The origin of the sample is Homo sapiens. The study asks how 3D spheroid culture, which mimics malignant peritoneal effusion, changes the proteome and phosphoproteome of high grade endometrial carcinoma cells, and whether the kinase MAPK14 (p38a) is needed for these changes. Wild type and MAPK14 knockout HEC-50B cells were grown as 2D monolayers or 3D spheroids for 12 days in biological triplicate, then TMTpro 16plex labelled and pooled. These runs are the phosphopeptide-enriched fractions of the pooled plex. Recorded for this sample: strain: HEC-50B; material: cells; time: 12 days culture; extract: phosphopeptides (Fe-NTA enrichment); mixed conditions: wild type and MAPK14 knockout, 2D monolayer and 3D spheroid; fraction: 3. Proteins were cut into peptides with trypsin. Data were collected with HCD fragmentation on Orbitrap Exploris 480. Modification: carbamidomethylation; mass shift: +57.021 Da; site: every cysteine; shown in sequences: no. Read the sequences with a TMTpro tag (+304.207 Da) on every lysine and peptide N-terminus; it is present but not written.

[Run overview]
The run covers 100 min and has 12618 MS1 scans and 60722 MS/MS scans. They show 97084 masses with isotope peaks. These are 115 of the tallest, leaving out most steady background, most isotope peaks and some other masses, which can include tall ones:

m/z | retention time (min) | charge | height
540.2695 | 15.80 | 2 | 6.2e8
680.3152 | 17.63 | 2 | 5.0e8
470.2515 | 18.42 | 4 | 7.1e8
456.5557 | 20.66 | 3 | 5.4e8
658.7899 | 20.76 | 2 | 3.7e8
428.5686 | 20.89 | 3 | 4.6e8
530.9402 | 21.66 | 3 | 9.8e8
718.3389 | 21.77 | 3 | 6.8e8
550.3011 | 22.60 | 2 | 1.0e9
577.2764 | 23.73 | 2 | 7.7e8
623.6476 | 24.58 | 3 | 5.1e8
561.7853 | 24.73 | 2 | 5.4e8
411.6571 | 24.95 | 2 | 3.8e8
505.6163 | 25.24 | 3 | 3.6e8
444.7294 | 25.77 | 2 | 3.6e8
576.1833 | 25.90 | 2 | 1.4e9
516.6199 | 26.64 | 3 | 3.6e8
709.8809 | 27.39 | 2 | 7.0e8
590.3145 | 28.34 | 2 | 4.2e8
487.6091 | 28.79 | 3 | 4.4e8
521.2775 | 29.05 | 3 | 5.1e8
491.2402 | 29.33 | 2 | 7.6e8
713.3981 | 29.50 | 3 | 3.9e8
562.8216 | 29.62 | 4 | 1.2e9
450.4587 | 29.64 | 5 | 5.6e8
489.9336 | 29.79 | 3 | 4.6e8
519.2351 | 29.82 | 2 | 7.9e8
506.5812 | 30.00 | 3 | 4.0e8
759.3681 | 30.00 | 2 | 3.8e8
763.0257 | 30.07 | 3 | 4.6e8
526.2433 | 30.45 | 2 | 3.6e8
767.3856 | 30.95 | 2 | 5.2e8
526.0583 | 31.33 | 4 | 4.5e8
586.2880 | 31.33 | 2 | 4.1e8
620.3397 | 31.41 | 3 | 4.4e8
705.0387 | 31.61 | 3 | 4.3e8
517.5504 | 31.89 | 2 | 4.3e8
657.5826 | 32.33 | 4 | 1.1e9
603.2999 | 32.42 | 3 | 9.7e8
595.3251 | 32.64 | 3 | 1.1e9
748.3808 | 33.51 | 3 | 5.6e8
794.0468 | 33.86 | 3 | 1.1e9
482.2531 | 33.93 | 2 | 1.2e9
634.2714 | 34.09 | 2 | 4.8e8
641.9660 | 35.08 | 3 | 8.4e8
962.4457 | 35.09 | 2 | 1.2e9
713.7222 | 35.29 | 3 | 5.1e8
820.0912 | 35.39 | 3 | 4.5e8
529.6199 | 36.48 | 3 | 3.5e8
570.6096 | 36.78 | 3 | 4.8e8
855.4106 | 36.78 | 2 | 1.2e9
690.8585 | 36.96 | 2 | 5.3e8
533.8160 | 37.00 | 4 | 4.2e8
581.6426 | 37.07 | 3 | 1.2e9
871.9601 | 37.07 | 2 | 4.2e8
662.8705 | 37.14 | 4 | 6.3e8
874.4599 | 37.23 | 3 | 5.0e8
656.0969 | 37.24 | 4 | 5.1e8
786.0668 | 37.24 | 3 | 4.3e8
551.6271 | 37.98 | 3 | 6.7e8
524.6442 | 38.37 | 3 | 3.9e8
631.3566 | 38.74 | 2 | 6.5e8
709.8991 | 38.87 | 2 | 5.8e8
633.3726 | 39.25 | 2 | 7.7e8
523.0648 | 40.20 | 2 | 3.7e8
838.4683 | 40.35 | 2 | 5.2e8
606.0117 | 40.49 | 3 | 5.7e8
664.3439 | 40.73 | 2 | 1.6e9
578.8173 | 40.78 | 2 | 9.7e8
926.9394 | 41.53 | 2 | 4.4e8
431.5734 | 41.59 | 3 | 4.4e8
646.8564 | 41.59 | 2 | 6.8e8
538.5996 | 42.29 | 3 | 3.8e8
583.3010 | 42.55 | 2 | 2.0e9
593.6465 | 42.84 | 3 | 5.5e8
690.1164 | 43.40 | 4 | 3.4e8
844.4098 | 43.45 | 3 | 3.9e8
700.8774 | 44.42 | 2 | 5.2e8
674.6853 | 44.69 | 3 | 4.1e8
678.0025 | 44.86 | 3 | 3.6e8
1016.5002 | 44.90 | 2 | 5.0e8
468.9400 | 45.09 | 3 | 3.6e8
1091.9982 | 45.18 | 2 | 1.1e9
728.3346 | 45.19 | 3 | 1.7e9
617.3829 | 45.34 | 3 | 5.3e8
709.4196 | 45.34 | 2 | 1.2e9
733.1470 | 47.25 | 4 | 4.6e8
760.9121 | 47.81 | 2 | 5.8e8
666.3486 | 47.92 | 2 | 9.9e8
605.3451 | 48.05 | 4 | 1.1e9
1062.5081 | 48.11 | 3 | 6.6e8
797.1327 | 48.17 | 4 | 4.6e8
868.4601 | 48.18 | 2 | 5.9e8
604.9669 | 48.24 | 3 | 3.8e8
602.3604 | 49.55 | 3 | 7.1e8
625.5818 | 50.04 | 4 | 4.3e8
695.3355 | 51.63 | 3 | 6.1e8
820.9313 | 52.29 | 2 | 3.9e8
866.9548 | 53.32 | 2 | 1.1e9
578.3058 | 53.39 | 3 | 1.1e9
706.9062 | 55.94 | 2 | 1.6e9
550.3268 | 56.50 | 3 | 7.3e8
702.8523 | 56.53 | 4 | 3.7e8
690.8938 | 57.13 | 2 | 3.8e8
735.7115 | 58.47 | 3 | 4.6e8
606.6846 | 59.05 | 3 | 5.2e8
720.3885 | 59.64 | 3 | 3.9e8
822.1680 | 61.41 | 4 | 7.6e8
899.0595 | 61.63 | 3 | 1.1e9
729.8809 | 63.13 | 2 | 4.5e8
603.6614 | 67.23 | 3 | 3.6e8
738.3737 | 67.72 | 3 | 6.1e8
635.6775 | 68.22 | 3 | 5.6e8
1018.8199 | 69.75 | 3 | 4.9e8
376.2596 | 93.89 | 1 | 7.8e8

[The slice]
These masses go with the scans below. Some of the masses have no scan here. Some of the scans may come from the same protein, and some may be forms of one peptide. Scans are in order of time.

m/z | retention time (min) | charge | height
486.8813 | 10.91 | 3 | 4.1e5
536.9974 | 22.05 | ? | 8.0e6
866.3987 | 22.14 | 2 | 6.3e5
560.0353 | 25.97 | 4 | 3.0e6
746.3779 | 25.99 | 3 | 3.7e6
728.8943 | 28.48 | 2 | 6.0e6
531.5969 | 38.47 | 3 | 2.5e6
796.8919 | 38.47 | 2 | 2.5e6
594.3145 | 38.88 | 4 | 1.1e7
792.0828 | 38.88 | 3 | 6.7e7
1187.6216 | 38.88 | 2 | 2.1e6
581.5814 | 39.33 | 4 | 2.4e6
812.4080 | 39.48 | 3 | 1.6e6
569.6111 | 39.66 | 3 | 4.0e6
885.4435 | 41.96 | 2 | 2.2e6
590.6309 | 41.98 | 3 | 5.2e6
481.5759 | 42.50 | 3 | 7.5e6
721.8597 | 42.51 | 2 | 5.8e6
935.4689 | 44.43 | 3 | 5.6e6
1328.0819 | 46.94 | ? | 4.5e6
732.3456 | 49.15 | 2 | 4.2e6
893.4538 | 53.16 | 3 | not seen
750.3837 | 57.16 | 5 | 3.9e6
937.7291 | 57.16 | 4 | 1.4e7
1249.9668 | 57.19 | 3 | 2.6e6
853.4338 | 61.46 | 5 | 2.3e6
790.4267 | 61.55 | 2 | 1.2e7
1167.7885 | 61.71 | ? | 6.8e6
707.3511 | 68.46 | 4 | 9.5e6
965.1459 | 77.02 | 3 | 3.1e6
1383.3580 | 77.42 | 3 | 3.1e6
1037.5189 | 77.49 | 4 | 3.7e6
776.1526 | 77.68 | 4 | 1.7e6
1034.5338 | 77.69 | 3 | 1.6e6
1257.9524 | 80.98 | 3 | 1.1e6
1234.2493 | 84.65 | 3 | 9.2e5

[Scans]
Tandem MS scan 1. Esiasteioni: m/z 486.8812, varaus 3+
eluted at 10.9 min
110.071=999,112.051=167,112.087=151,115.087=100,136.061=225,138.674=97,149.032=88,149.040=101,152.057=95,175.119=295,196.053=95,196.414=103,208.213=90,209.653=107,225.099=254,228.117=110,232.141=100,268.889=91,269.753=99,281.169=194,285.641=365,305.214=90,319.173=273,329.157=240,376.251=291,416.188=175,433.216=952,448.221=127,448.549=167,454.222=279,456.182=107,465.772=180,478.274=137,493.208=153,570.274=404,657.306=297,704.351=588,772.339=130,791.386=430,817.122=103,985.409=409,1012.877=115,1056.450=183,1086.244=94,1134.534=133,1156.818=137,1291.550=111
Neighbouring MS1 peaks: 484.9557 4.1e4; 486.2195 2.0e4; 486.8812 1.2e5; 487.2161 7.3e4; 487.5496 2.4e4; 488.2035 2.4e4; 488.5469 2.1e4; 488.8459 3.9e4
Leading candidate: AGSS(+79.97)DSHNSGR, moderate, 70% / AGS(+79.97)SDSHNSGR, very weak, 30%
Protein: Trinucleotide repeat-containing gene 6B protein (TNRC6B, Q9UPQ9)
Explained peaks for the leading candidate: 110.071 = imm H | 433.216 = y4 | 704.351 = b5-H3PO4 | 791.386 = b6-H3PO4 | 985.409 = y10-H3PO4 | 570.274 = y5 | 285.641 = y5++ | 657.306 = y6 | 175.119 = y1 | 376.251 = b1 | 454.222 = prec-H3PO4+++ | 319.173 = y3 | 225.099 = internal-SH | 329.157 = y6++ | 416.188 = y4-NH3 | 493.208 = y10-H3PO4++ | 112.087 = imm R-NH3 | 772.339 = y7 | 232.141 = y2 | 305.214 = cleaved tag

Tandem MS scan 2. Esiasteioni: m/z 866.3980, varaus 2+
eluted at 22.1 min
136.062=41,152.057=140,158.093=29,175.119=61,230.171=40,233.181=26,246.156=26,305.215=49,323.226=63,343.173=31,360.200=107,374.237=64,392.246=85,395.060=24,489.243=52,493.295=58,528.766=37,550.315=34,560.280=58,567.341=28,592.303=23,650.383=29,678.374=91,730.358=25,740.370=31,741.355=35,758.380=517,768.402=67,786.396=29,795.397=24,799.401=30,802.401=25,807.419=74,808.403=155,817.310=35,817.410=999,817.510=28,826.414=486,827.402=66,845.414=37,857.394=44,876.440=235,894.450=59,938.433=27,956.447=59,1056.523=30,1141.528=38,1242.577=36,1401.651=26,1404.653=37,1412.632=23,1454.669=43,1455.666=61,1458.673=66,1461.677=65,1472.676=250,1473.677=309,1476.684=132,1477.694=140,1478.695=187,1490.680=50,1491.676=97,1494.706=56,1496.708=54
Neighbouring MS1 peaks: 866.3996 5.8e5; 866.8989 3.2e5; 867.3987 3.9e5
Leading candidate: STGQES(+79.97)PTAENAR, very strong, 99%
Protein: Ribosomal biogenesis protein LAS1L (LAS1L, Q9Y4W2)
Explained peaks: 817.410 = prec-H3PO4++ | 758.380 = y7 | 876.440 = b6-H3PO4 | 360.200 = y3 | 678.374 = b4 | 392.246 = b1 | 807.419 = b5 | 827.402 = y8-H3PO4 | 175.119 = y1 | 956.447 = y9-H3PO4 | 493.295 = b2 | 560.280 = y5 | 489.243 = y4 | 305.215 = cleaved tag | 857.394 = prec-H2O++ | 1141.528 = y11-H3PO4 | 1242.577 = y12-H3PO4 | 741.355 = y7-NH3 | 550.315 = b3 | 343.173 = y3-NH3 | 740.370 = y7-H2O | 158.093 = y1-NH3 | 650.383 = a4 | 246.156 = y2

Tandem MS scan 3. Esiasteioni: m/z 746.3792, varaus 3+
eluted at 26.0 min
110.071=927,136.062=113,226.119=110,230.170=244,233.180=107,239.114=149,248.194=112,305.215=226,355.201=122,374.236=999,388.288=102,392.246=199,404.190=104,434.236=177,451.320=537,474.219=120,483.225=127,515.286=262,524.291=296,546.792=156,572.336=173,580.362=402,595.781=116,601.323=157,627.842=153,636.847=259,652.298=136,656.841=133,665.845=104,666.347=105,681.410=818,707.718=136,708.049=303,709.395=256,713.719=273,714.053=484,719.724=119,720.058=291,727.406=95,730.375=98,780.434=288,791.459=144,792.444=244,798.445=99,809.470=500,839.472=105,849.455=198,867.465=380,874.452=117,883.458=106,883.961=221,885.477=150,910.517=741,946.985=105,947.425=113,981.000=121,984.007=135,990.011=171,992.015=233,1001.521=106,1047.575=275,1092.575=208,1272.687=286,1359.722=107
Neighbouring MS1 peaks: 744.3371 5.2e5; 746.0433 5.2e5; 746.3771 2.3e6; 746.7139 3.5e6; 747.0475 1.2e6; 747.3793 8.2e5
Leading candidate: S(+79.97)PTHASPQHTQTEK, strong, 90% / SPT(+79.97)HASPQHTQTEK, very weak, 5%
Protein: Bridge-like lipid transfer protein family member 3B (BLTP3B, A0JNW5)
Explained peaks for the leading candidate: 110.071 = imm H | 681.410 = y3 | 910.517 = y5 | 451.320 = y1 | 809.470 = y4 | 714.053 = prec-H3PO4+++ 13C | 580.362 = y2 | 867.465 = b6-H3PO4 | 524.291 = y6++ | 780.434 = b5-H3PO4 | 1272.687 = y8 | 1047.575 = y6 | 713.719 = prec-H3PO4+++ | 515.286 = y6-H2O++ | 636.847 = y8++ | 709.395 = b4-H3PO4 | 792.444 = y4-NH3 | 305.215 = cleaved tag | 883.961 = y13++ 13C | 1092.575 = b8-H3PO4 | 434.236 = b6-H3PO4++ | 572.336 = b3-H3PO4 | 546.792 = b8-H3PO4++ | 627.842 = y8-H2O++ | 239.114 = internal-TH | 791.459 = y4-H2O | 652.298 = b3-H2O | 483.225 = b6++ | 355.201 = b4-H3PO4++ | 474.219 = b6-H2O++ | 874.452 = y13-H2O++ | 595.781 = b8++ | 947.425 = b6-H2O | 226.119 = internal-PQ | 1359.722 = y9 | 883.458 = y13++ | 666.347 = b10-H3PO4++ 13C | 404.190 = b4++ | 665.845 = b10-H3PO4++

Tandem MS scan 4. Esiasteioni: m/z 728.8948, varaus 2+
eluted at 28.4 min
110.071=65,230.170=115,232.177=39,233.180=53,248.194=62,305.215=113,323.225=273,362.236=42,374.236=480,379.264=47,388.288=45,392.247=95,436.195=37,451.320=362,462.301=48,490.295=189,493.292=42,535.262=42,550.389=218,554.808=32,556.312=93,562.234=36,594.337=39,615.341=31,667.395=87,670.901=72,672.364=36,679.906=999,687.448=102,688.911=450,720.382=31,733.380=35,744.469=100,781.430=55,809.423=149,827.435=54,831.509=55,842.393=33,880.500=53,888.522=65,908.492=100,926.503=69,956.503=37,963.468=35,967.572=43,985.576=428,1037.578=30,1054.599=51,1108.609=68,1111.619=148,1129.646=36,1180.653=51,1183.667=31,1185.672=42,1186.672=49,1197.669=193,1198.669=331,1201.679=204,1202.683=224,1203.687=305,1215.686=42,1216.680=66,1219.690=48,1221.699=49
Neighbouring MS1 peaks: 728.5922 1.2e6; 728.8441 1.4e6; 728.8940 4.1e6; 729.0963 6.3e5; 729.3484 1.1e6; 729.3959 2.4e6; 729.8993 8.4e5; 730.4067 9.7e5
Leading candidate: S(+79.97)PGSGHVK, very strong, 99%
Protein: Tripartite motif-containing protein 2 (TRIM2, Q9C040)
Explained peaks: 679.906 = prec-H3PO4++ | 985.576 = y7 | 451.320 = y1 | 550.389 = y2 | 809.423 = b6-H3PO4 | 305.215 = cleaved tag | 687.448 = y3 | 744.469 = y4 | 908.492 = b7-H3PO4 | 888.522 = y6 | 110.071 = imm H | 831.509 = y5 | 967.572 = y7-H2O | 493.292 = y7++ | 535.262 = internal-PGSGHV | 436.195 = internal-PGSGH | 672.364 = b5-H3PO4 | 720.382 = prec-NH3++ | 615.341 = b4-H3PO4

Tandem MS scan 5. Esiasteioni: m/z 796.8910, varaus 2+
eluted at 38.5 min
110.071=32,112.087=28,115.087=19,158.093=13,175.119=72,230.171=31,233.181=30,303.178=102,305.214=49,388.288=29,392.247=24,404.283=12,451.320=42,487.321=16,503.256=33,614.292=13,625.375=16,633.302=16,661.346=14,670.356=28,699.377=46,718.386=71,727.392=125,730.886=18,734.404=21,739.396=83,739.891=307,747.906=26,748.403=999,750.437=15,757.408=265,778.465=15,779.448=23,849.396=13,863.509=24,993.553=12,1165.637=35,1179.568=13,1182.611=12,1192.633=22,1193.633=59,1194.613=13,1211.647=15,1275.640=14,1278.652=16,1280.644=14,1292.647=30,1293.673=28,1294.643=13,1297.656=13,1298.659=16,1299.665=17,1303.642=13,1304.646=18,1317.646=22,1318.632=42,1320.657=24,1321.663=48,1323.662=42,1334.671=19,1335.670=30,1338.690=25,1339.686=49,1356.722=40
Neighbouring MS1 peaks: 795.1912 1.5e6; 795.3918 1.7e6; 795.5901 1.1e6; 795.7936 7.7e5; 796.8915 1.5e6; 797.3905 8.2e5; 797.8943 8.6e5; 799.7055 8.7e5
Leading candidate: SVRFS(+79.97)EAEQR, strong, 85% / S(+79.97)VRFSEAEQR, very weak, 5%
Protein: DNA replication licensing factor MCM7 (MCM7, P33993)
Explained peaks for the leading candidate: 303.178 = y2 | 175.119 = y1 | 305.214 = cleaved tag | 503.256 = y4 | 112.087 = imm R-NH3 | 747.906 = prec-H3PO4++ | 392.247 = b1 | 863.509 = b5-H3PO4 | 1192.633 = b8-H3PO4 | 158.093 = y1-NH3 | 614.292 = y5-H2O

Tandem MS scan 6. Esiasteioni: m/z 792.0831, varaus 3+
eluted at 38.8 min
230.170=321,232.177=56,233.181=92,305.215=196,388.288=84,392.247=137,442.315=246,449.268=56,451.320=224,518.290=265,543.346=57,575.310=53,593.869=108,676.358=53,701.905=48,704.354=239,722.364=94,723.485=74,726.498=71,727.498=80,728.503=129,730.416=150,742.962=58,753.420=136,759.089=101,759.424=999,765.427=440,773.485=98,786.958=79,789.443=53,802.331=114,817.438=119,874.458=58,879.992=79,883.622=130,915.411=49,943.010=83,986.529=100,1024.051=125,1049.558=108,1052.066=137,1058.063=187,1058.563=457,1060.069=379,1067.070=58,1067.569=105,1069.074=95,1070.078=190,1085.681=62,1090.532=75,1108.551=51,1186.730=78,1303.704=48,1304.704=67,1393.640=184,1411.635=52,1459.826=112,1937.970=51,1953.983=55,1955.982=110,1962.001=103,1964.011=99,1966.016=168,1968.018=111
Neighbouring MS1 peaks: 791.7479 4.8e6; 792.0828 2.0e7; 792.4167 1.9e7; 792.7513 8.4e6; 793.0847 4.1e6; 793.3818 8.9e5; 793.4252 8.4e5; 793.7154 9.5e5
Leading candidate: SGS(+79.97)GEIGSETSDKK, very strong, 99%
Protein: Bridge-like lipid transfer protein family member 3B (BLTP3B, A0JNW5)
Explained peaks: 759.424 = prec-H3PO4+++ | 518.290 = b3-H3PO4 | 442.315 = y2++ | 704.354 = b5-H3PO4 | 451.320 = y1 | 305.215 = cleaved tag | 1393.640 = b12-H3PO4 | 730.416 = y8++ | 392.247 = b1 | 883.622 = y2 | 817.438 = b6-H3PO4 | 802.331 = b5 | 1459.826 = y8 | 593.869 = y5++ | 943.010 = y13-H3PO4++ | 786.958 = y9++ | 879.992 = y11++ | 1186.730 = y5 | 1090.532 = b9-H3PO4 | 1085.681 = y4 | 874.458 = b7-H3PO4 | 543.346 = y4++ | 449.268 = b2 | 575.310 = b4-H3PO4 | 915.411 = b6 | 701.905 = y7++

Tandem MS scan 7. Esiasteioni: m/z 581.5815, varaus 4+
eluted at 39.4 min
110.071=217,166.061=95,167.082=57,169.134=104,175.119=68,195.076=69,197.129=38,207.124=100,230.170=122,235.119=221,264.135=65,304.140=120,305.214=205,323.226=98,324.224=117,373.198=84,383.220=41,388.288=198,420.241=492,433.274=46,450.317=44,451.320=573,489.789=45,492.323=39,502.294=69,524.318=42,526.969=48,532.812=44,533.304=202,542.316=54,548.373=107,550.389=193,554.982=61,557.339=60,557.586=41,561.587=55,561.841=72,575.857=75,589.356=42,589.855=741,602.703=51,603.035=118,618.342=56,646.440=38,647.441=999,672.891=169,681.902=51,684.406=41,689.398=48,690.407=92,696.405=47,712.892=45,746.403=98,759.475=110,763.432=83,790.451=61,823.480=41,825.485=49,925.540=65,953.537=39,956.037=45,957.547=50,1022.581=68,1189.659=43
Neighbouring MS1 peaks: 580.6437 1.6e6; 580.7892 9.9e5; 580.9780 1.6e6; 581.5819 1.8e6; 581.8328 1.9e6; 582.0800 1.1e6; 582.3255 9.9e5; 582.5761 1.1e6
Leading candidate: DPTQKPS(+79.97)PHPVK, very strong, 99%
Protein: Rab11 family-interacting protein 5 (RAB11FIP5, Q9BXF6)
Explained peaks: 647.441 = y3 | 589.855 = b5++ | 451.320 = y1 | 420.241 = b1 | 235.119 = internal-PH | 110.071 = imm H | 305.214 = cleaved tag | 550.389 = y2 | 672.891 = b7-H3PO4++ | 324.224 = y3++ | 169.134 = internal-PV-CO | 207.124 = internal-PH-CO | 746.403 = b4 | 618.342 = b3 | 524.318 = y7-H3PO4++ | 197.129 = internal-PV

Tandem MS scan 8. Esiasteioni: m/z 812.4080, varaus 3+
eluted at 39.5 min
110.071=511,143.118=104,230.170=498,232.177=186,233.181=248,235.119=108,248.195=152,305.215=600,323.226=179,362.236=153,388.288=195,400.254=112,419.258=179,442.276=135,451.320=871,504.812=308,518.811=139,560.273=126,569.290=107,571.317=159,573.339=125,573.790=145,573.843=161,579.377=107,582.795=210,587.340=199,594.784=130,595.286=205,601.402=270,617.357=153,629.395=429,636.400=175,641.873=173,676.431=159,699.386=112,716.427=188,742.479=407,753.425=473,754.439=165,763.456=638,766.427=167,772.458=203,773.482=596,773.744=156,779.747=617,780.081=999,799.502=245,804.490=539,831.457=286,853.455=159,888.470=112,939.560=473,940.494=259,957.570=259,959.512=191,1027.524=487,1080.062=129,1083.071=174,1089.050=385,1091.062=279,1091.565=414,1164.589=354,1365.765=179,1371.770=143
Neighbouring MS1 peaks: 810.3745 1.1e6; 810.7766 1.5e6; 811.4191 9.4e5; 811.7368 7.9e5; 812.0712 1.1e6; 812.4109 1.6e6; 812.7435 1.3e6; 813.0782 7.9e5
Leading candidate: GGPILGAS(+79.97)PHHSSSGEEK, strong, 90%
Protein: Rab11 family-interacting protein 5 (RAB11FIP5, Q9BXF6)
Explained peaks: 780.081 = prec-H3PO4+++ 13C | 451.320 = y1 | 779.747 = prec-H3PO4+++ | 305.215 = cleaved tag | 110.071 = imm H | 1027.524 = y7 | 939.560 = b8-H3PO4 | 629.395 = b4 | 742.479 = b5 | 1164.589 = y8 | 601.402 = a4 | 940.494 = y6 | 799.502 = b6 | 582.795 = y8++ | 587.340 = b10-H3PO4++ | 419.258 = b2 | 766.427 = y4 | 853.455 = y5 | 362.236 = b1 | 573.790 = y8-H2O++ | 699.386 = b12-H3PO4++

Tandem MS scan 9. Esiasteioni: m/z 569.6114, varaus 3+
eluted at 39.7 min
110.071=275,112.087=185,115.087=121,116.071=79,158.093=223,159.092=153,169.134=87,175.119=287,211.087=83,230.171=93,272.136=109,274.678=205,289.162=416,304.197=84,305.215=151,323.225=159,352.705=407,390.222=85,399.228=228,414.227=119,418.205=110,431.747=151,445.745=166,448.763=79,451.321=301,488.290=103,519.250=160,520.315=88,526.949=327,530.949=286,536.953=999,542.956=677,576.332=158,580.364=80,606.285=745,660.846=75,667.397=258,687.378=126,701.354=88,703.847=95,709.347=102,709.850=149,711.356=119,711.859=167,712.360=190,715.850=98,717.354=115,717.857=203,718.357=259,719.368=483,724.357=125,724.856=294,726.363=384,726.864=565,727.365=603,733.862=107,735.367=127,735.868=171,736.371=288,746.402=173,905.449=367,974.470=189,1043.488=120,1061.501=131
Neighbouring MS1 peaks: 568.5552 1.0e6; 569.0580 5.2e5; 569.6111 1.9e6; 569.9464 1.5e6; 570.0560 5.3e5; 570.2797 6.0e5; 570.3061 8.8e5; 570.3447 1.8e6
Leading candidate: SRSS(+79.97)WLSTEGGR, moderate, 80% / SRS(+79.97)SWLSTEGGR, very weak, 15%
Protein: Rab11 family-interacting protein 5 (RAB11FIP5, Q9BXF6)
Explained peaks for the leading candidate: 536.953 = prec-H3PO4+++ | 606.285 = y6 | 719.368 = y7 | 289.162 = y3 | 352.705 = b4-H3PO4++ | 905.449 = y8 | 175.119 = y1 | 158.093 = y1-NH3 | 274.678 = b2++ | 974.470 = y9-H3PO4 | 112.087 = imm R-NH3 | 445.745 = b5-H3PO4++ | 519.250 = y5 | 159.092 = imm W | 305.215 = cleaved tag | 1061.501 = y10-H3PO4 | 418.205 = y4 | 272.136 = y3-NH3 | 701.354 = y7-H2O | 660.846 = b9-H3PO4++

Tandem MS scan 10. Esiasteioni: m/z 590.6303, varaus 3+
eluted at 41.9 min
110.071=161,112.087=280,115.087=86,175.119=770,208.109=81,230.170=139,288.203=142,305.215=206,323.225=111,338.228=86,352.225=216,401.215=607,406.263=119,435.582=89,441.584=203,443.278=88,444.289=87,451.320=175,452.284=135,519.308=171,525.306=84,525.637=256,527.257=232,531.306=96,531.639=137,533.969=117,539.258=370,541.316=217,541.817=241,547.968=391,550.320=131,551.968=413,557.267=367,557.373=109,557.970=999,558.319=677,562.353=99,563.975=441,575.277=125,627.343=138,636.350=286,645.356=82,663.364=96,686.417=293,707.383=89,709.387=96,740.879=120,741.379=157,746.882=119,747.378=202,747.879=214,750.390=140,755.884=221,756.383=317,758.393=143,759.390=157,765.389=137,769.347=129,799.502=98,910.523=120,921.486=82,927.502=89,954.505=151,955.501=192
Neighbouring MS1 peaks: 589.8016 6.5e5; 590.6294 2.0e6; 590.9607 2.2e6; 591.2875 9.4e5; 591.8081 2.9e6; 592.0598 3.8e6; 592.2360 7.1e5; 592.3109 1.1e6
Leading candidate: RLEISPDSS(+79.97)PER, strong, 85%
Protein: Plakophilin-2 (PKP2, Q99959)
Explained peaks: 557.970 = prec-H3PO4+++ | 175.119 = y1 | 558.319 = b7++ | 401.215 = y3 | 557.267 = y5-H3PO4 | 686.417 = b3-NH3 | 636.350 = b9-H3PO4++ | 112.087 = imm R-NH3 | 352.225 = b3++ | 305.215 = cleaved tag | 452.284 = b5++ | 769.347 = y7-H3PO4 | 557.373 = b2-NH3 | 799.502 = b4-NH3 | 443.278 = b5-H2O++

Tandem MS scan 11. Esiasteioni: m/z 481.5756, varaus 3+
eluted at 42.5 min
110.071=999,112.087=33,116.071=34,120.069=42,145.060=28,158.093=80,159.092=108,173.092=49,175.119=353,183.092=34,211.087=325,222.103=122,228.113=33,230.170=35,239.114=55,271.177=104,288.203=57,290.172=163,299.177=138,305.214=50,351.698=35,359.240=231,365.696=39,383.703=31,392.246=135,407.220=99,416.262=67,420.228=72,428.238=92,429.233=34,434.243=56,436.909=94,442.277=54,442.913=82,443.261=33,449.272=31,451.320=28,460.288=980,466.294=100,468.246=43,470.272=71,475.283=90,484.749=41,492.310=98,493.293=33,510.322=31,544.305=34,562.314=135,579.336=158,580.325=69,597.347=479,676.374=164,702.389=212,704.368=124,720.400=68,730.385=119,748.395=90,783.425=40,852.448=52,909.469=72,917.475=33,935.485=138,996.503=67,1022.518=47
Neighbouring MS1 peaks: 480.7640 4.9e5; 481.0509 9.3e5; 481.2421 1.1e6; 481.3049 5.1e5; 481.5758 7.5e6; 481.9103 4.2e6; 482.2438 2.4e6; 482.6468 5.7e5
Leading candidate: STS(+79.97)WHTALR, very strong, 98%
Protein: Triple functional domain protein (TRIO, O75962)
Explained peaks: 110.071 = imm H | 460.288 = y4 | 597.347 = y5 | 175.119 = y1 | 359.240 = y3 | 290.172 = y5-H2O++ | 579.336 = y5-H2O | 299.177 = y5++ | 562.314 = b3-H3PO4 | 392.246 = b1 | 159.092 = imm W | 271.177 = y2-NH3 | 475.283 = b2-H2O | 748.395 = b4-H3PO4 | 158.093 = y1-NH3 | 580.325 = y5-NH3 | 288.203 = y2 | 239.114 = internal-HT | 442.277 = y4-H2O | 852.448 = y7-H3PO4 | 305.214 = cleaved tag | 173.092 = internal-TA | 783.425 = y6 | 112.087 = imm R-NH3 | 443.261 = y4-NH3 | 493.293 = b2 | 383.703 = y6-NH3++

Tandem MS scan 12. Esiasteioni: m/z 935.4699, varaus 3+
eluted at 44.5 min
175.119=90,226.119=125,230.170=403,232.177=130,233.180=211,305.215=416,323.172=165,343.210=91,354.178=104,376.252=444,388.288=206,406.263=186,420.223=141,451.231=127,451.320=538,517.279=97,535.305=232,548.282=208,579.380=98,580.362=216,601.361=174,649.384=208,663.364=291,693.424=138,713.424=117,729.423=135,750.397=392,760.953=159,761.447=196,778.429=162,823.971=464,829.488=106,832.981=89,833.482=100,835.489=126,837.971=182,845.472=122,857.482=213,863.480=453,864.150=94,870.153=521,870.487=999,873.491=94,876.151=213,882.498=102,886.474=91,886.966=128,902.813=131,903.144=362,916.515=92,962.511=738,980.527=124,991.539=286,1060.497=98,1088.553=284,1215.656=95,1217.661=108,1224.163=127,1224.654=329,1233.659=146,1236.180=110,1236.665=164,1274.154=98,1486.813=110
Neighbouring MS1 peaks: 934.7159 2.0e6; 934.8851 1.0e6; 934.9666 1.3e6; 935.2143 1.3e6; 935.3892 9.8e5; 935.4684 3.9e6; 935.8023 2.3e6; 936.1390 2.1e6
Leading candidate: TEQSLAGPKGS(+79.97)PSES(+79.97)EK, strong, 95%
Protein: Homeobox protein Hox-C10 (HOXC10, Q9NYD6)
Explained peaks: 962.511 = y6-H3PO4 | 451.320 = y1 | 823.971 = b11-H3PO4++ | 863.480 = b5 | 305.215 = cleaved tag | 750.397 = b4 | 903.144 = prec-H3PO4+++ 13C | 663.364 = b3 | 991.539 = b7 | 535.305 = b2 | 580.362 = y2 | 649.384 = y3-H3PO4 | 406.263 = b1 | 778.429 = y4-H3PO4 | 760.953 = b9++ | 902.813 = prec-H3PO4+++ | 886.966 = y11-H3PO4++ | 835.489 = a5 | 226.119 = internal-AGP | 980.527 = b14-H3PO4++ | 845.472 = b5-H2O | 1060.497 = y6 | 916.515 = b6-H2O

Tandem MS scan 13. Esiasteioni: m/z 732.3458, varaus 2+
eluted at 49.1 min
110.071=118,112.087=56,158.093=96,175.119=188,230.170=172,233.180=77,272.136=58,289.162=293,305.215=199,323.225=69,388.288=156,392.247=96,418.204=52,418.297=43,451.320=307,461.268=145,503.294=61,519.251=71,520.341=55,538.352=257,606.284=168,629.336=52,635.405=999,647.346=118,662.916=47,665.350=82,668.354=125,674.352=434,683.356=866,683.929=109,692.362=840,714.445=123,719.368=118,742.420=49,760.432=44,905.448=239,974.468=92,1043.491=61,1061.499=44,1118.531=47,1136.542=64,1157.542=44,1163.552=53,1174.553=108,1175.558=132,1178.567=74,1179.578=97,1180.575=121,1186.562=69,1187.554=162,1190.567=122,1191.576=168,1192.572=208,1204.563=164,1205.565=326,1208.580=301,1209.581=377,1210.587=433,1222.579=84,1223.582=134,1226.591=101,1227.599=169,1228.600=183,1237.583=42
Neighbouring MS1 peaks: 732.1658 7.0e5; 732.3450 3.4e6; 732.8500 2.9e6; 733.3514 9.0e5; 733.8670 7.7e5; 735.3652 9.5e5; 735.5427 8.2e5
Leading candidate: SS(+79.97)WLSTEGGR, very strong, 99%
Protein: Rab11 family-interacting protein 5 (RAB11FIP5, Q9BXF6)
Explained peaks: 683.356 = prec-H3PO4++ | 289.162 = y3 | 905.448 = y8 | 305.215 = cleaved tag | 175.119 = y1 | 606.284 = y6 | 461.268 = b2-H3PO4 | 719.368 = y7 | 647.346 = b3-H3PO4 | 392.247 = b1 | 158.093 = y1-NH3 | 974.468 = y9-H3PO4 | 519.251 = y5 | 272.136 = y3-NH3 | 112.087 = imm R-NH3 | 418.204 = y4 | 760.432 = b4-H3PO4

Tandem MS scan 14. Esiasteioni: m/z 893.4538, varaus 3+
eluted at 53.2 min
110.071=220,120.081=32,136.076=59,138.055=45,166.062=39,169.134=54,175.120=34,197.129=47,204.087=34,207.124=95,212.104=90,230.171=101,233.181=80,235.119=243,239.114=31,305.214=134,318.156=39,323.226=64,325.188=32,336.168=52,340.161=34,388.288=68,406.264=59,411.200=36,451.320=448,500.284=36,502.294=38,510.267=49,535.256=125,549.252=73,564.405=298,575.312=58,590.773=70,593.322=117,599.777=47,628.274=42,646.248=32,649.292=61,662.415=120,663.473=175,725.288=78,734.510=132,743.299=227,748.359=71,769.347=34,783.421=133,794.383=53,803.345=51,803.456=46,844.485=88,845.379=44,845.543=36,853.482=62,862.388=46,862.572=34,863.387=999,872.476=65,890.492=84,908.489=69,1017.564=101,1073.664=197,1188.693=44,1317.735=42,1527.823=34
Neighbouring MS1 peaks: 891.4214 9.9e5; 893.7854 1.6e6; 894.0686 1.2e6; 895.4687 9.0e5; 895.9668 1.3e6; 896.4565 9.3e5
Leading candidate: TY(+79.97)VDPHTYEDPNQAVLK, very strong, 99%
Protein: Ephrin type-A receptor 2 (EPHA2, P29317)
Explained peaks: 863.387 = b4 | 451.320 = y1 | 564.405 = y2 | 235.119 = internal-PH | 743.299 = internal-PHTYED | 110.071 = imm H | 1073.664 = y7 | 663.473 = y3 | 305.214 = cleaved tag | 734.510 = y4 | 207.124 = internal-PH-CO | 212.104 = internal-PN | 549.252 = b6++ | 748.359 = b3 | 590.773 = b7-H2O++ | 908.489 = y13++ | 649.292 = b2 | 136.076 = imm Y | 406.264 = b1 | 336.168 = internal-PHT | 803.345 = b10++ | 510.267 = internal-PNQAV | 599.777 = b7++ | 1188.693 = y8 | 845.379 = b4-H2O | 1317.735 = y9 | 628.274 = internal-PHTYE | 318.156 = internal-PHT-H2O | 411.200 = internal-PNQA | 845.543 = y5-NH3 | 862.572 = y5 | 340.161 = internal-PNQ | 239.114 = internal-HT

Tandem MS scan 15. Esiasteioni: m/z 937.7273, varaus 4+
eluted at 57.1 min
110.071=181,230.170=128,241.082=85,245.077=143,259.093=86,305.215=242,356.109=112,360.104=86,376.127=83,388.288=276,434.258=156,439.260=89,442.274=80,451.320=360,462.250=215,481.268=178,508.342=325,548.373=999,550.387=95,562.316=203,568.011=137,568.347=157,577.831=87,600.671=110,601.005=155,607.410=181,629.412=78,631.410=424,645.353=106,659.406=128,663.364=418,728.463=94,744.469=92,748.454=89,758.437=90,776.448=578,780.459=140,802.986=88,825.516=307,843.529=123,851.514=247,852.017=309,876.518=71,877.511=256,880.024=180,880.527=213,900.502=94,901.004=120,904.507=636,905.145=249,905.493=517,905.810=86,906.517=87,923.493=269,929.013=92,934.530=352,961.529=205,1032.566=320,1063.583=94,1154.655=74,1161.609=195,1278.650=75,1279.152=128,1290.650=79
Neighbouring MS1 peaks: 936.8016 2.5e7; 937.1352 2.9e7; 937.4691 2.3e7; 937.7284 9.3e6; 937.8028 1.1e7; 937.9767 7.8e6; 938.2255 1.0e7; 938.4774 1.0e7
Leading candidate: EQTLQGAEEDEDLEGPPSYKPPT(+79.97)PK, very strong, 99%
Protein: Nectin-2 (NECTIN2, Q92692)
Explained peaks: 548.373 = y2 | 904.507 = b5 | 776.448 = b4 | 631.410 = y3-H3PO4 | 663.364 = b3 | 451.320 = y1 | 1032.566 = b7 | 852.017 = y10-H3PO4++ 13C | 825.516 = y5-H3PO4 | 923.493 = y5 | 877.511 = internal-PPSYK | 851.514 = y10-H3PO4++ | 305.215 = cleaved tag | 462.250 = y5++ | 880.527 = y11-H3PO4++ 13C | 961.529 = b6 | 562.316 = b2 | 1161.609 = b8 | 880.024 = y11-H3PO4++ | 434.258 = b1 | 601.005 = y10+++ 13C | 245.077 = internal-ED | 780.459 = internal-PSYK | 901.004 = y10++ 13C | 600.671 = y10+++ | 645.353 = b3-H2O | 728.463 = y4-H3PO4 | 900.502 = y10++ | 929.013 = y11++ | 758.437 = b4-H2O | 748.454 = a4 | 802.986 = y9-H3PO4++ | 360.104 = internal-DED | 259.093 = internal-EE | 241.082 = internal-EE-H2O | 376.127 = internal-PPT(+79.97) | 1290.650 = b9 | 629.412 = y6-H3PO4++ | 876.518 = a5

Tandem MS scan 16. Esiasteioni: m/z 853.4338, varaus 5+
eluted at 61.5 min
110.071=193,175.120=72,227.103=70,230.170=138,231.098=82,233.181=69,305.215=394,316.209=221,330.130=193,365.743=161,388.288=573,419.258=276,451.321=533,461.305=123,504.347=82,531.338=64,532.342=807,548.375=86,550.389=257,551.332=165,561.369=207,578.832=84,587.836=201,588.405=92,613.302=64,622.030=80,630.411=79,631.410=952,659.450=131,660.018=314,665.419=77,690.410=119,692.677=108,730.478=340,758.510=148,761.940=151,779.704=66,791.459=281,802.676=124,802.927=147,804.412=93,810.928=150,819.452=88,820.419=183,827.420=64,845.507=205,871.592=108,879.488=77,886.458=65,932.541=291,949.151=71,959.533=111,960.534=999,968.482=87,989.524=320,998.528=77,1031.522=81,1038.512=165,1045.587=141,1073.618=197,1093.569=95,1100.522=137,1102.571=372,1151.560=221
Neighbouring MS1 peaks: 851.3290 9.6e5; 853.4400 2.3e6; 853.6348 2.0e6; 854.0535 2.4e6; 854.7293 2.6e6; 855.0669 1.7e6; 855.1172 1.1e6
Leading candidate: NIVVDDITEQKPEPQDDGKS(+79.97)TES(+79.97)DVK, weak, 50% / NIVVDDITEQKPEPQDDGKST(+79.97)ES(+79.97)DVK, very weak, 35% / NIVVDDITEQKPEPQDDGKS(+79.97)T(+79.97)ESDVK, very weak, 15%
Protein: Ribosomal biogenesis protein LAS1L (LAS1L, Q9Y4W2)
Explained peaks for the leading candidate: 960.534 = b6 | 631.410 = b3 | 532.342 = b2 | 451.321 = y1 | 305.215 = cleaved tag | 730.478 = b4 | 932.541 = b11++ | 791.459 = internal-TEQK | 419.258 = b1 | 550.389 = y2 | 1151.560 = y15-H3PO4++ | 561.369 = internal-QK | 845.507 = b5 | 1073.618 = b7 | 330.130 = internal-VDD | 1038.512 = y13-H3PO4++ | 810.928 = y9-H3PO4++ | 1045.587 = b13++ | 690.410 = internal-EQK | 231.098 = internal-TE | 504.347 = a2 | 665.419 = y3 | 227.103 = internal-PE

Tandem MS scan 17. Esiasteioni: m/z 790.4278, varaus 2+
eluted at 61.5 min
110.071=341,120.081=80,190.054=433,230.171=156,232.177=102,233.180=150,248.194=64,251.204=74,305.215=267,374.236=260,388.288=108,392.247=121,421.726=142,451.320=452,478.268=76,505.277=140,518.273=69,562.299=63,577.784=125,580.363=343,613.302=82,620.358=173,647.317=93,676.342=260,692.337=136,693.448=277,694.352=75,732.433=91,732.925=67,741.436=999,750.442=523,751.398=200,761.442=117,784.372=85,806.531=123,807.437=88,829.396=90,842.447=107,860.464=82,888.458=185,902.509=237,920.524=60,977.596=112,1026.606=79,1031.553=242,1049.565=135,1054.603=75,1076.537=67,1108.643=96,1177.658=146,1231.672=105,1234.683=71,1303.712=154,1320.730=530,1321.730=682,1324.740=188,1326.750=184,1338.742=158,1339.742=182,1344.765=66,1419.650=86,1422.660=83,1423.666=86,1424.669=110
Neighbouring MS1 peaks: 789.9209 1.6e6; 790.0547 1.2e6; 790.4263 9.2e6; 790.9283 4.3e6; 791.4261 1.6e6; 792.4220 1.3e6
Leading candidate: S(+79.97)MGNLLEK, very strong, 99%
Protein: Plakophilin-2 (PKP2, Q99959)
Explained peaks: 741.436 = prec-H3PO4++ | 451.320 = y1 | 580.363 = y2 | 693.448 = y3 | 305.215 = cleaved tag | 676.342 = b4-H3PO4 | 1031.553 = b7-H3PO4 | 902.509 = b6-H3PO4 | 505.277 = b2-H3PO4 | 806.531 = y4 | 977.596 = y6 | 1108.643 = y7 | 562.299 = b3-H3PO4

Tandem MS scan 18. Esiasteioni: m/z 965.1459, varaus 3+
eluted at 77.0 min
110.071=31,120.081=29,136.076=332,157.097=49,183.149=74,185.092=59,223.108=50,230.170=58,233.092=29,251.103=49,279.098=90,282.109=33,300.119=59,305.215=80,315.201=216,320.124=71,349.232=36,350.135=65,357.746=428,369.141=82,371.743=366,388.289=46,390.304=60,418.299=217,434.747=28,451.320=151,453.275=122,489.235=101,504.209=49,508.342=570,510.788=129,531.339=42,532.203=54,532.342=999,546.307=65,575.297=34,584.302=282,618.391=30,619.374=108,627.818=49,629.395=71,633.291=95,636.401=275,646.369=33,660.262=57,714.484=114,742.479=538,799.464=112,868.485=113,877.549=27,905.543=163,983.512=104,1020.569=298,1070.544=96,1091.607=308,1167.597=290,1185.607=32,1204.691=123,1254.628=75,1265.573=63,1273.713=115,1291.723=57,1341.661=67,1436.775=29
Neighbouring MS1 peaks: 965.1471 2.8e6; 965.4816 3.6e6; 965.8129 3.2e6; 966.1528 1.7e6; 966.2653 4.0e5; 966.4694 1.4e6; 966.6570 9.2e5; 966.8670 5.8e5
Leading candidate: INPIYDALSYSSPSDS(+79.97)YQGK, very strong, 98%
Protein: Nectin-2 (NECTIN2, Q92692)
Explained peaks: 532.342 = b2 | 508.342 = y2 | 742.479 = b4 | 136.076 = imm Y | 1091.607 = b7 | 1020.569 = b6 | 1167.597 = y8-H3PO4 | 584.302 = y8-H3PO4++ | 636.401 = y3 | 418.299 = b1 | 905.543 = b5 | 451.320 = y1 | 1204.691 = b8 | 1273.713 = b9-H2O | 714.484 = a4 | 868.485 = y5-H3PO4 | 799.464 = y4 | 619.374 = y3-NH3 | 983.512 = y6-H3PO4 | 489.235 = internal-PIYD | 1070.544 = y7-H3PO4 | 633.291 = y8++ | 279.098 = internal-YD | 305.215 = cleaved tag | 1254.628 = y9-H3PO4 | 629.395 = b3 | 1341.661 = y10-H3PO4 | 350.135 = internal-YDA | 1265.573 = y8 | 390.304 = a1 | 300.119 = internal-PSD | 185.092 = internal-SP | 1291.723 = b9 | 223.108 = internal-SY-CO | 157.097 = internal-SP-CO | 251.103 = internal-SY | 627.818 = y9-H3PO4++ | 282.109 = internal-PSD-H2O | 618.391 = y3-H2O | 1436.775 = b10-H2O | 233.092 = internal-SY-H2O | 434.747 = y5-H3PO4++ | 877.549 = a5

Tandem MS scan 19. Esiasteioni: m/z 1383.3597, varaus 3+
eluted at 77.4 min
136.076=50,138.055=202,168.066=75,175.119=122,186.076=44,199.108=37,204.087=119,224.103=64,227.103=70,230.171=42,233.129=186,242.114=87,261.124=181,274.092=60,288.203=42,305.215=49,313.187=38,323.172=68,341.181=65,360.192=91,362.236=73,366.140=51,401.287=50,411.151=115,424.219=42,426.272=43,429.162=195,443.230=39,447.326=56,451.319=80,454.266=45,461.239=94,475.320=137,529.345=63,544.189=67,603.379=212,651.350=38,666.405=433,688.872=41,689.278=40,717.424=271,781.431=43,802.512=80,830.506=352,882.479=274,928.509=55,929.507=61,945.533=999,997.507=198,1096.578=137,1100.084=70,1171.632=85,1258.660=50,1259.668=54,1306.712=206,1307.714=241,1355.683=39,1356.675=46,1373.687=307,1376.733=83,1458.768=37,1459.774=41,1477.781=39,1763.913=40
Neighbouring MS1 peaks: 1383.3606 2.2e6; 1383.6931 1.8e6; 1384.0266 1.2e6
Leading candidate: GIQNIDPESDPYVTPGSVLGGTATS(+79.97)PIVDTDHQLLR with an M+1 precursor, weak, 40% / GIQNIDPESDPYVT(+79.97)PGSVLGGTATSPIVDTDHQLLR with an M+1 precursor, very weak, 25% / GIQNIDPESDPYVTPGS(+79.97)VLGGTATSPIVDTDHQLLR with an M+1 precursor, very weak, 15% / GIQNIDPESDPY(+79.97)VTPGSVLGGTATSPIVDTDHQLLR with an M+1 precursor, very weak, 5%
Protein: Trinucleotide repeat-containing gene 6B protein (TNRC6B, Q9UPQ9)
Explained peaks for the leading candidate: 945.533 = b6 | 666.405 = y5 | 830.506 = b5 | 1373.687 = b10 | 882.479 = y7 | 717.424 = b4 | 1307.714 = y11 13C | 603.379 = b3 | 1306.712 = y11 | 997.507 = y8 | 429.162 = internal-DPES | 233.129 = internal-PY-CO | 261.124 = internal-PY | 475.320 = b2 | 1096.578 = y9 | 175.119 = y1 | 461.239 = internal-PYVT | 360.192 = internal-PYV | 242.114 = internal-PGS | 1171.632 = b8 | 802.512 = a5 | 362.236 = b1 | 227.103 = internal-PE | 341.181 = internal-PGSV | 224.103 = internal-PGS-H2O | 529.345 = y4 | 929.507 = b6-NH3 13C | 447.326 = a2 | 928.509 = b6-NH3 | 1259.668 = b9 13C | 401.287 = y3 | 136.076 = imm Y | 1258.660 = b9 | 305.215 = cleaved tag | 1356.675 = b10-H2O 13C | 454.266 = internal-PGSVL | 781.431 = y6 | 288.203 = y2 | 689.278 = internal-PESDPY | 1355.683 = b10-H2O | 199.108 = internal-TP

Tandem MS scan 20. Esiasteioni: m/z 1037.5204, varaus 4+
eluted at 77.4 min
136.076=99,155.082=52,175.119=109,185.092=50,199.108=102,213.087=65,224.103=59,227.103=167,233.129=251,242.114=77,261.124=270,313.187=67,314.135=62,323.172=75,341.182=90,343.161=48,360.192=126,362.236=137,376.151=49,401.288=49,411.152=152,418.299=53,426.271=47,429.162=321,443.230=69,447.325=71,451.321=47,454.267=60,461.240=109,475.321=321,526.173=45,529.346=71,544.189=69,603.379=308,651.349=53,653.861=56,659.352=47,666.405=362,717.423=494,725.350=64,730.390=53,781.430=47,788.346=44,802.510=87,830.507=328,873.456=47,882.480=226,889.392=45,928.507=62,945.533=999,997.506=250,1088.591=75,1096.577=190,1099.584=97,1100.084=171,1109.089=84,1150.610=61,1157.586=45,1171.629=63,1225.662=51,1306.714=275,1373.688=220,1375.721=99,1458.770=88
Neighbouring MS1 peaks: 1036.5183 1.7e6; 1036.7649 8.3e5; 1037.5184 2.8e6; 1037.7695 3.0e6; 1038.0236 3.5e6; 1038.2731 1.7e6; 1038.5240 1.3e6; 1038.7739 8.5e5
Leading candidate: GIQNIDPESDPYVTPGSVLGGTATS(+79.97)PIVDTDHQLLR, moderate, 80% / GIQNIDPESDPYVT(+79.97)PGSVLGGTATSPIVDTDHQLLR, very weak, 5% / GIQNIDPESDPYVTPGS(+79.97)VLGGTATSPIVDTDHQLLR, very weak, 5%
Protein: Trinucleotide repeat-containing gene 6B protein (TNRC6B, Q9UPQ9)
Explained peaks for the leading candidate: 945.533 = b6 | 717.423 = b4 | 666.405 = y5 | 830.507 = b5 | 429.162 = internal-DPES | 475.321 = b2 | 603.379 = b3 | 1306.714 = y11 | 261.124 = internal-PY | 233.129 = internal-PY-CO | 997.506 = y8 | 882.480 = y7 | 1373.688 = b10 | 1096.577 = y9 | 227.103 = internal-PE | 362.236 = b1 | 360.192 = internal-PYV | 175.119 = y1 | 461.240 = internal-PYVT | 199.108 = internal-TP | 136.076 = imm Y | 341.182 = internal-PGSV | 802.510 = a5 | 242.114 = internal-PGS | 447.325 = a2 | 529.346 = y4 | 213.087 = internal-DP | 1171.629 = b8 | 314.135 = internal-PES | 928.507 = b6-NH3 | 454.267 = internal-PGSVL | 224.103 = internal-PGS-H2O | 653.861 = y11++ | 155.082 = internal-PG | 185.092 = internal-DP-CO | 376.151 = internal-DPY | 401.288 = y3 | 343.161 = internal-NID | 781.430 = y6 | 1157.586 = y22++

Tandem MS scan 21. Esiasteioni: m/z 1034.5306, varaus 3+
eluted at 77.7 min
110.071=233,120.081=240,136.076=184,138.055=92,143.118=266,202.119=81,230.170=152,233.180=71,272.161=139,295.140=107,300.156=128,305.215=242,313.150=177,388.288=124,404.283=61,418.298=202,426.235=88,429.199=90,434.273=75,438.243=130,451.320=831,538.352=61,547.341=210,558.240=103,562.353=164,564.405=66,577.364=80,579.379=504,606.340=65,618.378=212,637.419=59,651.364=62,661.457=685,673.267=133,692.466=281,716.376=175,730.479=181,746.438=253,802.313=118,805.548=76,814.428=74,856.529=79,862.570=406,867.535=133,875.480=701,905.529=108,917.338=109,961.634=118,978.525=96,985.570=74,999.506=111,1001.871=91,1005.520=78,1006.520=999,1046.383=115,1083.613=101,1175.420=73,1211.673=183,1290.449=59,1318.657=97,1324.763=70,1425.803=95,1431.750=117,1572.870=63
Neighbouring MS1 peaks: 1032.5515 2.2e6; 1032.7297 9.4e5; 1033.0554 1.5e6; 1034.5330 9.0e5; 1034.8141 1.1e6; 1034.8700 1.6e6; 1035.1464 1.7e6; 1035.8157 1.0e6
Leading candidate: LEAQEMPSQLFTLGASEHS(+79.97)PLK, very strong, 99%
Protein: Nectin-2 (NECTIN2, Q92692)
Explained peaks: 1006.520 = b6 | 451.320 = y1 | 875.480 = b5 | 661.457 = y3 | 746.438 = b4 | 305.215 = cleaved tag | 120.081 = imm F | 110.071 = imm H | 618.378 = b3 | 547.341 = b2 | 418.298 = b1 | 1211.673 = y9-H3PO4 | 730.479 = y4-H3PO4 | 313.150 = internal-PSQ | 272.161 = internal-TLG | 867.535 = y5-H3PO4 | 1431.750 = b10 | 295.140 = internal-PSQ-H2O | 1083.613 = y7-H3PO4 | 1318.657 = b9 | 978.525 = a6 | 1425.803 = y11-H3PO4 | 1001.871 = prec-H3PO4+++ | 426.235 = internal-PSQL | 434.273 = y5-H3PO4++ | 1324.763 = y10-H3PO4 | 564.405 = y2 | 606.340 = y9-H3PO4++ | 1572.870 = y12-H3PO4

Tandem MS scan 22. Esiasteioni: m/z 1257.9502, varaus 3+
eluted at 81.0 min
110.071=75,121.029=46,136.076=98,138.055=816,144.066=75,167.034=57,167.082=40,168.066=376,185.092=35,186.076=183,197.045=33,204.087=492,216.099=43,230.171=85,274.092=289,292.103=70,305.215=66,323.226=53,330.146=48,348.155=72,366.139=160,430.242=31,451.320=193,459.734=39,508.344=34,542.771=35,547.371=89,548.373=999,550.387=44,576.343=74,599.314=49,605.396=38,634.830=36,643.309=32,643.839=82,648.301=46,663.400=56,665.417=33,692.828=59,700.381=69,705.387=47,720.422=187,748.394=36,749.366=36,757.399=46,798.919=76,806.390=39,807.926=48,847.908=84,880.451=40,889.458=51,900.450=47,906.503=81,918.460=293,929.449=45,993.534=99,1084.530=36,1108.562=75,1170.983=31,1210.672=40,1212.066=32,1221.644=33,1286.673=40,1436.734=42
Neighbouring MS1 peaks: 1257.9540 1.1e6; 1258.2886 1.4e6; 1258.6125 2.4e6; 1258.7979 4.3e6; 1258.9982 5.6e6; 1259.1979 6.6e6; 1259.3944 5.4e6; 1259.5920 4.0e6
Leading candidate: RDEGSS(+79.97)PSLALNTYPSYLSQLDSWGDPK, moderate, 75% / RDEGS(+79.97)SPSLALNTYPSYLSQLDSWGDPK, very weak, 20%
Protein: Homeobox protein Hox-C10 (HOXC10, Q9NYD6)
Explained peaks for the leading candidate: 548.373 = y2 | 918.460 = b6-H3PO4 | 451.320 = y1 | 720.422 = y4 | 993.534 = y6 | 136.076 = imm Y | 847.908 = b13-H2O++ | 643.839 = b10-H3PO4++ | 906.503 = y5 | 1108.562 = y7 | 576.343 = b2 | 348.155 = internal-YPS | 700.381 = b11-H3PO4++ | 305.215 = cleaved tag | 692.828 = b10++ | 663.400 = y3 | 330.146 = internal-YPS-H2O | 807.926 = b13-H3PO4++ | 705.387 = b3 | 757.399 = b12-H3PO4++ | 648.301 = b9-H2O++ | 216.099 = internal-NT | 1436.734 = y10 | 1286.673 = y20++ | 167.082 = internal-PS-H2O | 459.734 = b6-H3PO4++ | 806.390 = b12++ | 749.366 = b11++ | 185.092 = internal-PS | 1221.644 = y8

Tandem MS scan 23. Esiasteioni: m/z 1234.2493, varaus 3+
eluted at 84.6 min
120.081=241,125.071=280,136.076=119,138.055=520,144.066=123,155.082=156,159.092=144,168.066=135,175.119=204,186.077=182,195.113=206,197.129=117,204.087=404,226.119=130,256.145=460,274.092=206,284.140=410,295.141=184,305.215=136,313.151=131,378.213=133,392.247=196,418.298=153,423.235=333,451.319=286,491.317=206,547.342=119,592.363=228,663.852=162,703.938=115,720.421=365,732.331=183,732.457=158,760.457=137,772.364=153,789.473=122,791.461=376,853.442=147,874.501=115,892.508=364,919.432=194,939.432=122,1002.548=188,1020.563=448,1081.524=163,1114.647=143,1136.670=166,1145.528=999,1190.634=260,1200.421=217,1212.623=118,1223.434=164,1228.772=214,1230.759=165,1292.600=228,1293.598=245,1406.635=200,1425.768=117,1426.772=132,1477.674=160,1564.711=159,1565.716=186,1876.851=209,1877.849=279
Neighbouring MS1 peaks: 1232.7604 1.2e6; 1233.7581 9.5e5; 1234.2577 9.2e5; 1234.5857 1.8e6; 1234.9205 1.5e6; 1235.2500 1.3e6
Leading candidate: SVTQATQTS(+79.97)PGVPWPSQSANFPEFSFDFTR, strong, 90% / SVTQATQT(+79.97)SPGVPWPSQSANFPEFSFDFTR, very weak, 10%
Protein: Bridge-like lipid transfer protein family member 3B (BLTP3B, A0JNW5)
Explained peaks for the leading candidate: 1145.528 = y9 | 256.145 = internal-PW-CO | 1020.563 = b7 | 284.140 = internal-PW | 791.461 = b5 | 720.421 = b4 | 892.508 = b6 | 423.235 = y3 | 1877.849 = y16 13C | 1190.634 = b9-H3PO4 | 1293.598 = y10 13C | 120.081 = imm F | 592.363 = b3 | 1292.600 = y10 | 1876.851 = y16 | 491.317 = b2 | 175.119 = y1 | 1406.635 = y11 | 392.247 = b1 | 919.432 = y7 | 1002.548 = b7-H2O | 1565.716 = y13 13C | 295.141 = internal-PSQ-H2O | 1477.674 = y12 | 1564.711 = y13 | 155.082 = internal-PG | 772.364 = y6 | 159.092 = imm W | 305.215 = cleaved tag | 313.151 = internal-PSQ | 197.129 = internal-VP | 874.501 = b6-H2O

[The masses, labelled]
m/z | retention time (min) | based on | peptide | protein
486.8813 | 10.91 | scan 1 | AGSS(+79.97)DSHNSGR (site uncertain) | TNRC6B
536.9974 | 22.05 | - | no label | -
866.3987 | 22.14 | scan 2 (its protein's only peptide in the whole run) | STGQES(+79.97)PTAENAR | LAS1L (rests on one peptide)
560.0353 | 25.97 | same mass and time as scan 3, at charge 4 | S(+79.97)PTHASPQHTQTEK (site uncertain) | BLTP3B
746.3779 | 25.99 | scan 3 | S(+79.97)PTHASPQHTQTEK (site uncertain) | BLTP3B
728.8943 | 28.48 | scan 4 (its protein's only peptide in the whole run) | S(+79.97)PGSGHVK | TRIM2 (rests on one peptide)
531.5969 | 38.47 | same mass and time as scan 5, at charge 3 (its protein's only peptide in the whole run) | SVRFS(+79.97)EAEQR (site uncertain) | MCM7 (rests on one peptide)
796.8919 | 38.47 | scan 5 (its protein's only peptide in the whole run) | SVRFS(+79.97)EAEQR (site uncertain) | MCM7 (rests on one peptide)
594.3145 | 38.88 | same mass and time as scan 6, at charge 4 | SGS(+79.97)GEIGSETSDKK | BLTP3B
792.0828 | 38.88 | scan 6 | SGS(+79.97)GEIGSETSDKK | BLTP3B
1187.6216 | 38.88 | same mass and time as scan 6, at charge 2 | SGS(+79.97)GEIGSETSDKK | BLTP3B
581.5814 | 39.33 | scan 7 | DPTQKPS(+79.97)PHPVK | RAB11FIP5
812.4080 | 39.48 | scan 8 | GGPILGAS(+79.97)PHHSSSGEEK | RAB11FIP5
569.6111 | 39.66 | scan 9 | SRSS(+79.97)WLSTEGGR (site uncertain) | RAB11FIP5
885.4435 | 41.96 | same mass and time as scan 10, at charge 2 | RLEISPDSS(+79.97)PER | PKP2
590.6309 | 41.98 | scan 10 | RLEISPDSS(+79.97)PER | PKP2
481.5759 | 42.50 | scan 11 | STS(+79.97)WHTALR | TRIO
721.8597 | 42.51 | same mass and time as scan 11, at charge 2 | STS(+79.97)WHTALR | TRIO
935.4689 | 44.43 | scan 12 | TEQSLAGPKGS(+79.97)PSES(+79.97)EK | HOXC10
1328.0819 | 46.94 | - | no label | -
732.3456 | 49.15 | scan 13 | SS(+79.97)WLSTEGGR | RAB11FIP5
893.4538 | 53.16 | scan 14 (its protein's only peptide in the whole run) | TY(+79.97)VDPHTYEDPNQAVLK | EPHA2 (rests on one peptide)
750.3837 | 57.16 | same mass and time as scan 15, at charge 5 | EQTLQGAEEDEDLEGPPSYKPPT(+79.97)PK | NECTIN2
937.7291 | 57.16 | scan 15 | EQTLQGAEEDEDLEGPPSYKPPT(+79.97)PK | NECTIN2
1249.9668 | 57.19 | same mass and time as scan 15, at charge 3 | EQTLQGAEEDEDLEGPPSYKPPT(+79.97)PK | NECTIN2
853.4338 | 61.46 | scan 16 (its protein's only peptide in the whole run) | NIVVDDITEQKPEPQDDGKS(+79.97)TES(+79.97)DVK (site uncertain) | LAS1L (rests on one peptide)
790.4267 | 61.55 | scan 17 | S(+79.97)MGNLLEK | PKP2
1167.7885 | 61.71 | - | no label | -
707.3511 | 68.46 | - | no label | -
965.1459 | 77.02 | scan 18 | INPIYDALSYSSPSDS(+79.97)YQGK | NECTIN2
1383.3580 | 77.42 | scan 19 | GIQNIDPESDPYVTPGSVLGGTATS(+79.97)PIVDTDHQLLR with an M+1 precursor (site uncertain) | TNRC6B
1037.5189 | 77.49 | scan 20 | GIQNIDPESDPYVTPGSVLGGTATS(+79.97)PIVDTDHQLLR (site uncertain) | TNRC6B
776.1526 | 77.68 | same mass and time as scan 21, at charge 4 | LEAQEMPSQLFTLGASEHS(+79.97)PLK | NECTIN2
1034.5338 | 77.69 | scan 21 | LEAQEMPSQLFTLGASEHS(+79.97)PLK | NECTIN2
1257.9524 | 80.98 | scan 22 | RDEGSS(+79.97)PSLALNTYPSYLSQLDSWGDPK (site uncertain) | HOXC10
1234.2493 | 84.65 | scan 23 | SVTQATQTS(+79.97)PGVPWPSQSANFPEFSFDFTR (site uncertain) | BLTP3B

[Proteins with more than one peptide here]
- Scans 1, 19 and 20: 2 peptides of Trinucleotide repeat-containing gene 6B protein (TNRC6B, Q9UPQ9). These scans cover residues 580-590 and 1488-1523 of its 1833 residues.
- Scans 2 and 16: 2 peptides of Ribosomal biogenesis protein LAS1L (LAS1L, Q9Y4W2). These scans cover residues 216-241 and 612-624 of its 734 residues.
- Scans 3, 6 and 23: 3 peptides of Bridge-like lipid transfer protein family member 3B (BLTP3B, A0JNW5). These scans cover residues 418-431, 987-1000 and 1394-1423 of its 1464 residues.
- Scans 7, 8, 9 and 13: 4 peptides of Rab11 family-interacting protein 5 (RAB11FIP5, Q9BXF6). These scans cover residues 280-291, 487-504 and 517-528 of its 653 residues.
- Scans 10 and 17: 2 peptides of Plakophilin-2 (PKP2, Q99959). These scans cover residues 147-158 and 251-258 of its 881 residues.
- Scans 12 and 22: 2 peptides of Homeobox protein Hox-C10 (HOXC10, Q9NYD6). These scans cover residues 56-83 and 216-232 of its 342 residues.
- Scans 15, 18 and 21: 3 peptides of Nectin-2 (NECTIN2, Q92692). These scans cover residues 388-412, 415-436 and 509-528 of its 538 residues.